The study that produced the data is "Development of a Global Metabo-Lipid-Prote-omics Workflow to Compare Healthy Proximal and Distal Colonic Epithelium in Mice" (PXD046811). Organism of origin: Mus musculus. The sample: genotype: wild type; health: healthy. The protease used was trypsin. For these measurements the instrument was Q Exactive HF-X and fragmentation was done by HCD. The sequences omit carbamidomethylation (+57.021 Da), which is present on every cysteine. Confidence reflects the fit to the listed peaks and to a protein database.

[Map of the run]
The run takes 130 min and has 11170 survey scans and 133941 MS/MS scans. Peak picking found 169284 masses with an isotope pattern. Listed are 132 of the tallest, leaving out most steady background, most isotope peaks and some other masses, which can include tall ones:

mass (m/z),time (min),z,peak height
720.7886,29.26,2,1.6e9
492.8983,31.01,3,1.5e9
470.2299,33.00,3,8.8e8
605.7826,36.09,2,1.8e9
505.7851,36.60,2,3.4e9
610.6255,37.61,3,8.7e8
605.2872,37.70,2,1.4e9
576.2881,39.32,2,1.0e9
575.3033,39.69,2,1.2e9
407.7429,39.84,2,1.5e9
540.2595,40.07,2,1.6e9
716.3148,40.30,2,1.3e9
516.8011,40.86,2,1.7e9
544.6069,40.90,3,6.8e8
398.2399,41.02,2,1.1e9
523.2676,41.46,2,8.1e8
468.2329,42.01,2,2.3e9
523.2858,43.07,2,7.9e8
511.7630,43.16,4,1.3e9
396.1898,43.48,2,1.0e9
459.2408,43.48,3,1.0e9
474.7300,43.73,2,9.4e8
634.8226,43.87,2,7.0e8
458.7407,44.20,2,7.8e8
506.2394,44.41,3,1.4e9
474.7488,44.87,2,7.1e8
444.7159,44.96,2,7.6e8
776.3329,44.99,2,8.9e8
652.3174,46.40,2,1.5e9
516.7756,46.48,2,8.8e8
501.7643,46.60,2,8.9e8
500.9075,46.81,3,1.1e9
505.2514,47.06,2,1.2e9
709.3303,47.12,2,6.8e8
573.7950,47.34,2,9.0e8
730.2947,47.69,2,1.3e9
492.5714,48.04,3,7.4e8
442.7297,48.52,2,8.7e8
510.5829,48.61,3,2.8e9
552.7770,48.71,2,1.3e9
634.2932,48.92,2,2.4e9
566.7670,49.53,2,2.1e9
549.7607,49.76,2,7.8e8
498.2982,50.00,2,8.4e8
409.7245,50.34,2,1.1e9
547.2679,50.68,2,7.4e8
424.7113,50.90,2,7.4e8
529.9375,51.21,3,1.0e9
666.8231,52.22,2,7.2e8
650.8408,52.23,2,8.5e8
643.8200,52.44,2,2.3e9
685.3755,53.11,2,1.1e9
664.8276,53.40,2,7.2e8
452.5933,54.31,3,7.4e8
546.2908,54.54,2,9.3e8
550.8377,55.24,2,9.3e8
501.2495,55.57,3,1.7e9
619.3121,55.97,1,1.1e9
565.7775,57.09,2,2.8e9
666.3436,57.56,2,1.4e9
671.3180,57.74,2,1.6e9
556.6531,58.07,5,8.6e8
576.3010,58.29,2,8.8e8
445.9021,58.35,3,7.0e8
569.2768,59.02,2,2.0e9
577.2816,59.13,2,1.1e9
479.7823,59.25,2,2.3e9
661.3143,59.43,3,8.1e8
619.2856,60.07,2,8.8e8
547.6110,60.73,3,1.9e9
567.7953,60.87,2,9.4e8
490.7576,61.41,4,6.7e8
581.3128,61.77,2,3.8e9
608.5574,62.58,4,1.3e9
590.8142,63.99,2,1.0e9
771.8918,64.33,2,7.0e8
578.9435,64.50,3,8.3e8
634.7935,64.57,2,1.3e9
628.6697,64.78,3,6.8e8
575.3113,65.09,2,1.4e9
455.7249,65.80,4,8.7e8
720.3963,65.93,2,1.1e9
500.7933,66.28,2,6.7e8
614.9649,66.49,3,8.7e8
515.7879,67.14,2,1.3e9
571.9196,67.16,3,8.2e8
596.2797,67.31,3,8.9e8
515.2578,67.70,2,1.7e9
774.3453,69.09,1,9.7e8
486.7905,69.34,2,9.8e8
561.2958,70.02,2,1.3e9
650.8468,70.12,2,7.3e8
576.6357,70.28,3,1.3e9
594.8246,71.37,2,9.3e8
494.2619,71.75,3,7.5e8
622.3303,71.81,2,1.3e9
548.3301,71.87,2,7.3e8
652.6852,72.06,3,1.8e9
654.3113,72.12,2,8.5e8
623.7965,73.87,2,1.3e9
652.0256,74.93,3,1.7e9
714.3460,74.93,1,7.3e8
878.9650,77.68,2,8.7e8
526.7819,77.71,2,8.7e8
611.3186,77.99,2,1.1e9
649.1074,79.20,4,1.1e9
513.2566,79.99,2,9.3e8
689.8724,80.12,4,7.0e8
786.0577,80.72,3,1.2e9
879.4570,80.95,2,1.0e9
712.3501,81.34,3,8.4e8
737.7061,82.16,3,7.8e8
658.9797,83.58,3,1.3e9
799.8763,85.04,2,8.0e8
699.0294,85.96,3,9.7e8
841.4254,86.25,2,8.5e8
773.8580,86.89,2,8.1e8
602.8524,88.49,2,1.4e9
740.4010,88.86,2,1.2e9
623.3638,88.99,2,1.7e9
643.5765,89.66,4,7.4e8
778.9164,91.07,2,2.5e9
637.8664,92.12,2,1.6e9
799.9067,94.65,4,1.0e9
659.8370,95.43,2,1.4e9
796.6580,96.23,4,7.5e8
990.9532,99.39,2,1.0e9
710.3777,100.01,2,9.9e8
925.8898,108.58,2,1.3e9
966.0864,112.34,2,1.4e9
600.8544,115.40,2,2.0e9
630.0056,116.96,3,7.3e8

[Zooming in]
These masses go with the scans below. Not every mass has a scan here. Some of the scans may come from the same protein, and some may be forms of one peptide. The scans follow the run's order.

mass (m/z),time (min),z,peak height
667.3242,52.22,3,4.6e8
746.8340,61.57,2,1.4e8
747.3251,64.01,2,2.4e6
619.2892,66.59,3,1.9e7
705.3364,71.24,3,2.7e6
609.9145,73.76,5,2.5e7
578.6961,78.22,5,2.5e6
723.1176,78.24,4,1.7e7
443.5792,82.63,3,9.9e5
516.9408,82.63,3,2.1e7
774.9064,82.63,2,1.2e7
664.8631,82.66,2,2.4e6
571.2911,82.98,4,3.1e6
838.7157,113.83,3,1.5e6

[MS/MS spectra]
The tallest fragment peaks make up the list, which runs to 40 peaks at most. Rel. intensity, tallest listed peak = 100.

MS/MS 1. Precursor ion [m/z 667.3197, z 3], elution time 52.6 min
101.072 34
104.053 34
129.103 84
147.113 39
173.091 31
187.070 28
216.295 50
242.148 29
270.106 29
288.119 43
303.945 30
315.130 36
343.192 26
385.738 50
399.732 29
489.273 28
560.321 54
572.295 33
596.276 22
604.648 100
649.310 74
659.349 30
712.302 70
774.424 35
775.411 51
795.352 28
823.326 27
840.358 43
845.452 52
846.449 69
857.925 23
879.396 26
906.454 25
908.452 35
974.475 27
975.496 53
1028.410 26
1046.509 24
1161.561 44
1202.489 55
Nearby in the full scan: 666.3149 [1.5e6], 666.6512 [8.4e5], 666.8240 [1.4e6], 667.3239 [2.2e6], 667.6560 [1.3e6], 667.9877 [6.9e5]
Candidates:
* KGRPM(+15.99)VISSGMQSMDTMK 90%
Fragment annotation:
| m/z | ion |
|---|---|
| 129.103 | y1-H2O |
| 712.302 | y6 |
| 1202.489 | y11 |
| 840.358 | y7 |
| 147.113 | y1 |
| 104.053 | immonium M |
| 101.072 | immonium Q |
| 572.295 | b11-NH3(2+) |
| 399.732 | b7(2+) |
| 823.326 | y7-NH3 |
| 343.192 | b6(2+) |
| 1028.410 | y9 |

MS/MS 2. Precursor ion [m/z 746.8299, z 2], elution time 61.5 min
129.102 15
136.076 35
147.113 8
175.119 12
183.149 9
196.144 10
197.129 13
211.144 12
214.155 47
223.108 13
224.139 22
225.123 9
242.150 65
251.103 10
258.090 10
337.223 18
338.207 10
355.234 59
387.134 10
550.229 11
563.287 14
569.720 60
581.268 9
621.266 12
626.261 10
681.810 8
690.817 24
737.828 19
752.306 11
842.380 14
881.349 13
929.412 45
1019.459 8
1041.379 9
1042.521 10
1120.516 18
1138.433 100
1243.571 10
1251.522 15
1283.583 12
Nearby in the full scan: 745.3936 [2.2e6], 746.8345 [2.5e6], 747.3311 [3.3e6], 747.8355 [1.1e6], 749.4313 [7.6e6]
Candidates:
* QLLPCEMACNEK 90%
Fragment annotation:
| m/z | ion |
|---|---|
| 1138.433 | y9 |
| 242.150 | b2 |
| 569.720 | y9(2+) |
| 355.234 | b3 |
| 214.155 | a2 |
| 224.139 | b2-H2O |
| 737.828 | p-H2O(2+) |
| 337.223 | b3-H2O |
| 1251.522 | y10 |
| 129.102 | y1-H2O |
| 881.349 | y7 |
| 211.144 | internal LP |
| 621.266 | y5 |
| 752.306 | y6 |
| 550.229 | y4 |
| 258.090 | internal PC |
| 387.134 | internal PCE |
| 626.261 | y10(2+) |
| 338.207 | b3-NH3 |
| 183.149 | internal LP-CO |
| 1041.379 | y8 |
| 225.123 | b2-NH3 |
| 147.113 | y1 |

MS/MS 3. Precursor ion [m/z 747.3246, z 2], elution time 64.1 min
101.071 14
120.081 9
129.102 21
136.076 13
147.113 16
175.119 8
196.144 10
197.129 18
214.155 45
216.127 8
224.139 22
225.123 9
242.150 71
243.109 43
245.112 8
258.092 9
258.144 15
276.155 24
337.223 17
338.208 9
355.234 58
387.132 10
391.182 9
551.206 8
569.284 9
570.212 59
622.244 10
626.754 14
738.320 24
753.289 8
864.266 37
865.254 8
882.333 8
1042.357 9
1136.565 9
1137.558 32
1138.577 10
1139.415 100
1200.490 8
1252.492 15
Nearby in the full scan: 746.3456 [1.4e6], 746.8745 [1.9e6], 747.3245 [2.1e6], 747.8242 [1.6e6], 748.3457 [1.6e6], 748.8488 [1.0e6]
Relative to scan 2, this peptide measures about 0.99 Da heavier. Shared peaks include scan 2's b2, b3 and y1. Shifted by that mass: scan 2's y5 to 622.244, y6 to 753.289, y7 to 882.333, y8 to 1042.357, y9 to 1139.415.
Candidates:
* QLLPCEMACN(+0.98)EK 99%
Fragment annotation:
| m/z | ion |
|---|---|
| 1139.415 | y9 |
| 242.150 | b2 |
| 570.212 | y9(2+) |
| 355.234 | b3 |
| 214.155 | a2 |
| 276.155 | y2 |
| 738.320 | p-H2O(2+) |
| 224.139 | b2-H2O |
| 129.102 | y1-H2O |
| 337.223 | b3-H2O |
| 147.113 | y1 |
| 258.144 | y2-H2O |
| 1252.492 | y10 |
| 101.071 | a1 |
| 626.754 | y10(2+) |
| 622.244 | y5 |
| 387.132 | internal PCE |
| 225.123 | b2-NH3 |
| 338.208 | b3-NH3 |
| 1042.357 | y8 |
| 391.182 | y3 |
| 258.092 | internal PC |
| 882.333 | y7 |
| 753.289 | y6 |
| 1200.490 | b10-H2O |

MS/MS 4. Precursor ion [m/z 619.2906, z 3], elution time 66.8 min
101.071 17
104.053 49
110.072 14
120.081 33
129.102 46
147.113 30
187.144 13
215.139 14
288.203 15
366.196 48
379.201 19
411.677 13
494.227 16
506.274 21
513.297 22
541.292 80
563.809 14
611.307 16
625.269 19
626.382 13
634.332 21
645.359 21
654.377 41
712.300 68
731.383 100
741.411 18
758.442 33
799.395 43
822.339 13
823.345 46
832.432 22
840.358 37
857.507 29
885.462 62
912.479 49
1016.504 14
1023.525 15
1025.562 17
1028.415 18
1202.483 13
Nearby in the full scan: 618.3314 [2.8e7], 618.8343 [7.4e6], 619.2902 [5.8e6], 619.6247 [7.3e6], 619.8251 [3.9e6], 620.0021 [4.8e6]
Relative to scan 1, the neutral mass is about 144.09 Da lighter. Shared peaks include scan 1's y1, y6, y7, y9 and y11.
Candidates:
* GRPMVISSGMQSMDTMK 99%
Fragment annotation:
| m/z | ion |
|---|---|
| 541.292 | b5 |
| 712.300 | y6 |
| 885.462 | b9 |
| 104.053 | immonium M |
| 129.102 | y1-H2O |
| 654.377 | b6 |
| 840.358 | y7 |
| 147.113 | y1 |
| 513.297 | a5 |
| 379.201 | y3 |
| 625.269 | y5 |
| 1028.415 | y9 |
| 741.411 | b7 |
| 101.071 | immonium Q |
| 494.227 | y4 |
| 1016.504 | b10 |
| 1202.483 | y11 |
| 411.677 | y7-H2O(2+) |
| 626.382 | a6 |
Further peaks fit a co-eluting peptide: RPVTSEELLTPGAPYAR (3+, m/z 619.67): y4 506.274, y6 634.332, y7 731.383, b7 799.395, y8 832.432, b8 912.479, b9 1025.562

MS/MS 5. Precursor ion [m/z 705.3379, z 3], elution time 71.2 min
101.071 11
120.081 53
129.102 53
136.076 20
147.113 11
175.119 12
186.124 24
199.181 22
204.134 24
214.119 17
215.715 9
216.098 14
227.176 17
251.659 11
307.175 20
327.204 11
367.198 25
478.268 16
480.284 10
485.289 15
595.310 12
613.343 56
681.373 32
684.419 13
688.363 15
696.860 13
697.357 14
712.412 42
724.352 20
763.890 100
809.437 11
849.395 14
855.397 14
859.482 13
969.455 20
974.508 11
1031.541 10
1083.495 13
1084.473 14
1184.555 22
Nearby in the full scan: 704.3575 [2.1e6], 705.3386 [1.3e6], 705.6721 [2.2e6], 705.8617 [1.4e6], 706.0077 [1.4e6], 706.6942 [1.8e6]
Candidates:
* RISQQVFDGNNMEDIYGK 99%
Fragment annotation:
| m/z | ion |
|---|---|
| 613.343 | b5 |
| 120.081 | immonium F |
| 129.102 | y1-H2O |
| 712.412 | b6 |
| 367.198 | y3 |
| 204.134 | y2 |
| 186.124 | y2-H2O |
| 307.175 | b5(2+) |
| 724.352 | y6 |
| 136.076 | immonium Y |
| 485.289 | b4 |
| 216.098 | internal SQ |
| 855.397 | y7 |
| 859.482 | b7 |
| 684.419 | a6 |
| 595.310 | y5 |
| 101.071 | immonium Q |
| 974.508 | b8 |
| 147.113 | y1 |
| 480.284 | y4 |

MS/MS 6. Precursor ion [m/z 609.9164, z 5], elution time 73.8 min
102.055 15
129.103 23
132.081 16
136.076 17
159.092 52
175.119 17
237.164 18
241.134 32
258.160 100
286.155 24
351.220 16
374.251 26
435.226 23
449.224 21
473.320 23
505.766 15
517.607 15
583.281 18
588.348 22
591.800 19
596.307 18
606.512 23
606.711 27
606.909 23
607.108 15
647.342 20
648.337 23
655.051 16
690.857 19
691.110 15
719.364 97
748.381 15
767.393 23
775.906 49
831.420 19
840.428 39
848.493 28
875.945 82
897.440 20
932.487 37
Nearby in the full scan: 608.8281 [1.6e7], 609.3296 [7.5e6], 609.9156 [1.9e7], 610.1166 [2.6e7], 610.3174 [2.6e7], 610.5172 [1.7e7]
Candidates:
* WVGGKHPCFIIAEIGQNHQGDIDVAKR 90%
Fragment annotation:
| m/z | ion |
|---|---|
| 258.160 | a2 |
| 719.364 | y13(2+) |
| 875.945 | y16(2+) |
| 159.092 | immonium W |
| 775.906 | y14(2+) |
| 840.428 | y15(2+) |
| 932.487 | y17(2+) |
| 606.711 | p-NH3(5+) M+1 |
| 374.251 | y3 |
| 286.155 | b2 |
| 606.909 | p-NH3(5+) M+2 |
| 767.393 | y14-NH3(2+) |
| 648.337 | b11(2+) |
| 473.320 | y4 |
| 606.512 | p-NH3(5+) |
| 588.348 | y5 |
| 647.342 | b6-H2O |
| 690.857 | y12(2+) |
| 591.800 | b10(2+) |
| 831.420 | y15-H2O(2+) |
| 237.164 | y4(2+) |
| 583.281 | b10-NH3(2+) |
| 175.119 | y1 |
| 351.220 | y6(2+) |
| 607.108 | p-NH3(5+) M+3 |
| 102.055 | immonium E |
| 748.381 | b13(2+) |
| 517.607 | y14(3+) |

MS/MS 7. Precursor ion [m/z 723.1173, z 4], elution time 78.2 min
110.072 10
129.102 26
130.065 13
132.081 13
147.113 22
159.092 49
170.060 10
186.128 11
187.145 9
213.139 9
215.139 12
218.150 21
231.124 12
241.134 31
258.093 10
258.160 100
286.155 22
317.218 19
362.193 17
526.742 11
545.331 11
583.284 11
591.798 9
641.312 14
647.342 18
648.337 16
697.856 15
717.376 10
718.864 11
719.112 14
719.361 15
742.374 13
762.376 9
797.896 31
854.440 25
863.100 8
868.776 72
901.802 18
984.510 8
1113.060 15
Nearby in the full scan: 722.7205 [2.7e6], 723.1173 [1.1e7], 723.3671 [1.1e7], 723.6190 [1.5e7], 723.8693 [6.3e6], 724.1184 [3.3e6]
Relative to scan 6, the neutral mass is about 156.11 Da lighter. Shared peaks include scan 6's b2, b10(2+) and b11(2+). Shifted by that mass, divided by the ion's charge: that scan's y3 to 218.150 (y2 here), y4 to 317.218 (y3 here), y13(2+) to 641.312 (y12(2+) here), y14(2+) to 697.856 (y13(2+) here), y15(2+) to 762.376 (y14(2+) here).
Candidates:
* WVGGKHPCFIIAEIGQNHQGDIDVAK 99%
Fragment annotation:
| m/z | ion |
|---|---|
| 258.160 | a2 |
| 868.776 | y24(3+) |
| 159.092 | immonium W |
| 797.896 | y15(2+) |
| 129.102 | y1-H2O |
| 854.440 | y16(2+) |
| 147.113 | y1 |
| 286.155 | b2 |
| 218.150 | y2 |
| 317.218 | y3 |
| 901.802 | y25(3+) |
| 647.342 | b6-H2O |
| 648.337 | b11(2+) |
| 697.856 | y13(2+) |
| 1113.060 | y20(2+) |
| 719.361 | p-NH3(4+) M+2 |
| 641.312 | y12(2+) |
| 719.112 | p-NH3(4+) M+1 |
| 742.374 | y20(3+) |
| 718.864 | p-NH3(4+) |
| 583.284 | b10-NH3(2+) |
| 545.331 | y5 |
| 526.742 | b9-NH3(2+) |
| 258.093 | internal PC |
| 110.072 | immonium H |
| 717.376 | y7 |
| 762.376 | y14(2+) |
| 591.798 | b10(2+) |
| 984.510 | y18(2+) |

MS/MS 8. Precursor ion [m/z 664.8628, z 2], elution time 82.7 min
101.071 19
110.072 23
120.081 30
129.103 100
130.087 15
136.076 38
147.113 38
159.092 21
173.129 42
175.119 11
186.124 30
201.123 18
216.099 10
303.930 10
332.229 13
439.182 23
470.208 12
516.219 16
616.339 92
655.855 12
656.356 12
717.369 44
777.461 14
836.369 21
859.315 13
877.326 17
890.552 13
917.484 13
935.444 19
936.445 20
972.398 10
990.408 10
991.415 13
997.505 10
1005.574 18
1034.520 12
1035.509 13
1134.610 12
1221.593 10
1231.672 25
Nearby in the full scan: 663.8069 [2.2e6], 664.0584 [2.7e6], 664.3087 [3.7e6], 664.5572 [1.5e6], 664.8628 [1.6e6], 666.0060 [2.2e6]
Candidates:
* PPEDIFNLAGKK 99%
Fragment annotation:
| m/z | ion |
|---|---|
| 129.103 | y1-H2O |
| 616.339 | y11(2+) |
| 147.113 | y1 |
| 120.081 | immonium F |
| 1231.672 | y11 |
| 439.182 | b4 |
| 1005.574 | y9 |
| 130.087 | y1-NH3 |
| 777.461 | y7 |
| 332.229 | y3 |
| 890.552 | y8 |
| 1134.610 | y10 |
| 656.356 | p-NH3(2+) |
| 655.855 | p-H2O(2+) |
| 997.505 | b9 |

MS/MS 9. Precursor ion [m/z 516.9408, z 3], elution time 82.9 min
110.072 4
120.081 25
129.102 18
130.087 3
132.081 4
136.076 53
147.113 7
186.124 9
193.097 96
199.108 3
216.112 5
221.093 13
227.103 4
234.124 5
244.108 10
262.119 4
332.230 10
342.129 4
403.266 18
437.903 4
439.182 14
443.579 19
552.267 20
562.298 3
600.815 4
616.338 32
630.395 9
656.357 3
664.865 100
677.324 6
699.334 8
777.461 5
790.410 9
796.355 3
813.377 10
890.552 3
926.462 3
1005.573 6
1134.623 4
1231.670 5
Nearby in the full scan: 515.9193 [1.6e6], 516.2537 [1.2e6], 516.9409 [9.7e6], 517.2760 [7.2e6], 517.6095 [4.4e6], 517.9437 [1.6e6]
Relative to scan 8, this peptide measures about 220.09 Da heavier. The two peak together, so the shorter may have broken off the longer in the ion source. The peaks in common include scan 8's y1, y3, y7, y8, y9, y10, y11 and y11(2+).
Candidates:
* GYPPEDIFNLAGKK 99%
Fragment annotation:
| m/z | ion |
|---|---|
| 664.865 | y12(2+) |
| 193.097 | a2 |
| 136.076 | immonium Y |
| 616.338 | y11(2+) |
| 120.081 | immonium F |
| 552.267 | internal PPEDI |
| 443.579 | y12(3+) |
| 129.102 | y1-H2O |
| 403.266 | y4 |
| 439.182 | internal PPED |
| 221.093 | b2 |
| 332.230 | y3 |
| 186.124 | internal GK |
| 630.395 | y6 |
| 699.334 | internal PPEDIF |
| 147.113 | y1 |
| 1005.573 | y9 |
| 1231.670 | y11 |
| 234.124 | internal FN-CO |
| 777.461 | y7 |
| 342.129 | internal PED |
| 262.119 | internal FN |
| 227.103 | internal PE |
| 1134.623 | y10 |
| 890.552 | y8 |
| 656.357 | y12-NH3(2+) |
| 199.108 | internal PE-CO |
| 130.087 | y1-NH3 |

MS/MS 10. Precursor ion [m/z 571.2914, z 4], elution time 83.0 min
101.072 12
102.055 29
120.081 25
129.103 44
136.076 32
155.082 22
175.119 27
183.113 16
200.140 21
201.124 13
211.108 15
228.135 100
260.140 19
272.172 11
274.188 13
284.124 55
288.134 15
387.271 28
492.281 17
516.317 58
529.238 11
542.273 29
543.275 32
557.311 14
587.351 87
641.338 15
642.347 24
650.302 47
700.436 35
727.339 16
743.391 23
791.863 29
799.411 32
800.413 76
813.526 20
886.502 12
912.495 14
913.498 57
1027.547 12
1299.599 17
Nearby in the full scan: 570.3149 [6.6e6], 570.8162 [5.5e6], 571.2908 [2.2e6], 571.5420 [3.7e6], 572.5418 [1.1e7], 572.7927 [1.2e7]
Candidates:
* TWKGSDHSASLEPGELAELVR 99%
Fragment annotation:
| m/z | ion |
|---|---|
| 587.351 | y5 |
| 516.317 | y4 |
| 284.124 | internal EPG |
| 650.302 | b12(2+) |
| 700.436 | y6 |
| 542.273 | b5-H2O |
| 102.055 | immonium E |
| 791.863 | b15(2+) |
| 387.271 | y3 |
| 175.119 | y1 |
| 260.140 | a2 |
| 492.281 | y9(2+) |
| 1299.599 | b12 |
| 727.339 | b14(2+) |
| 288.134 | b2 |
| 274.188 | y2 |
| 886.502 | y8 |
| 529.238 | b10(2+) |

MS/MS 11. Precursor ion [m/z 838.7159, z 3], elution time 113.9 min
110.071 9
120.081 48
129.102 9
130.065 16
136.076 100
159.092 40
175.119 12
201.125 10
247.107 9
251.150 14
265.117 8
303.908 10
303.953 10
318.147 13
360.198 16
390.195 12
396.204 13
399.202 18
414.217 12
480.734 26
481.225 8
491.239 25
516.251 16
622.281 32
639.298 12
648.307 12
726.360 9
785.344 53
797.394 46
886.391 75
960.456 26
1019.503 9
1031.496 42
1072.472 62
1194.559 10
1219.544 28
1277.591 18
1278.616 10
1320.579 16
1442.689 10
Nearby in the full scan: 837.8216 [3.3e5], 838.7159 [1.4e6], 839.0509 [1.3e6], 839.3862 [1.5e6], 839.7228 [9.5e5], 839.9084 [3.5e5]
Candidates:
* HLYPNTAYAYTFWTYMMNAR 99%
Fragment annotation:
| m/z | ion |
|---|---|
| 136.076 | immonium Y |
| 886.391 | y7 |
| 1072.472 | y8 |
| 785.344 | y6 |
| 120.081 | immonium F |
| 797.394 | b7 |
| 1031.496 | b9 |
| 159.092 | immonium W |
| 622.281 | y5 |
| 1219.544 | y9 |
| 960.456 | b8 |
| 480.734 | b8(2+) |
| 491.239 | y4 |
| 1277.591 | b11-H2O |
| 399.202 | b7(2+) |
| 516.251 | b9(2+) |
| 1320.579 | y10 |
| 360.198 | y3 |
| 251.150 | b2 |
| 396.204 | b3-H2O |
| 414.217 | b3 |
| 175.119 | y1 |
| 639.298 | b11-H2O(2+) |
| 390.195 | b7-H2O(2+) |
| 648.307 | b11(2+) |
| 1194.559 | b10 |
| 1442.689 | b12 |
| 247.107 | internal YT-H2O |
| 726.360 | b6 |
| 110.071 | immonium H |
| 265.117 | internal YT |

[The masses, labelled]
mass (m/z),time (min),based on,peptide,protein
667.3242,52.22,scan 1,KGRPM(+15.99)VISSGMQSMDTMK,Nans
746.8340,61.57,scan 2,QLLPCEMACNEK,Nans
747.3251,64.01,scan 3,QLLPCEMACN(+0.98)EK,Nans
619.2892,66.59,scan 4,GRPMVISSGMQSMDTMK,Nans
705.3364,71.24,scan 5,RISQQVFDGNNMEDIYGK,Mpi
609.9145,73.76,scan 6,WVGGKHPCFIIAEIGQNHQGDIDVAKR,Nans
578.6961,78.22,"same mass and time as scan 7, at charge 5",WVGGKHPCFIIAEIGQNHQGDIDVAK,Nans
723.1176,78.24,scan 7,WVGGKHPCFIIAEIGQNHQGDIDVAK,Nans
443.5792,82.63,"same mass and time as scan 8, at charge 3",PPEDIFNLAGKK,Nans
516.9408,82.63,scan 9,GYPPEDIFNLAGKK,Nans
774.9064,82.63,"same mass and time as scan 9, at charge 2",GYPPEDIFNLAGKK,Nans
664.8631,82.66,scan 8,PPEDIFNLAGKK,Nans
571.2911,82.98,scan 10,TWKGSDHSASLEPGELAELVR,Nans
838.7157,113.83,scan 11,HLYPNTAYAYTFWTYMMNAR,Apex1

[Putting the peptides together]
- Scans 1, 2, 3, 4, 6, 7, 8, 9 and 10: 8 peptides of N-acetylneuraminate-9-phosphate synthase (Nans, Q99J77). These scans cover residues 12-38, 149-166, 244-264, 279-290 and 321-334 of its 359 residues.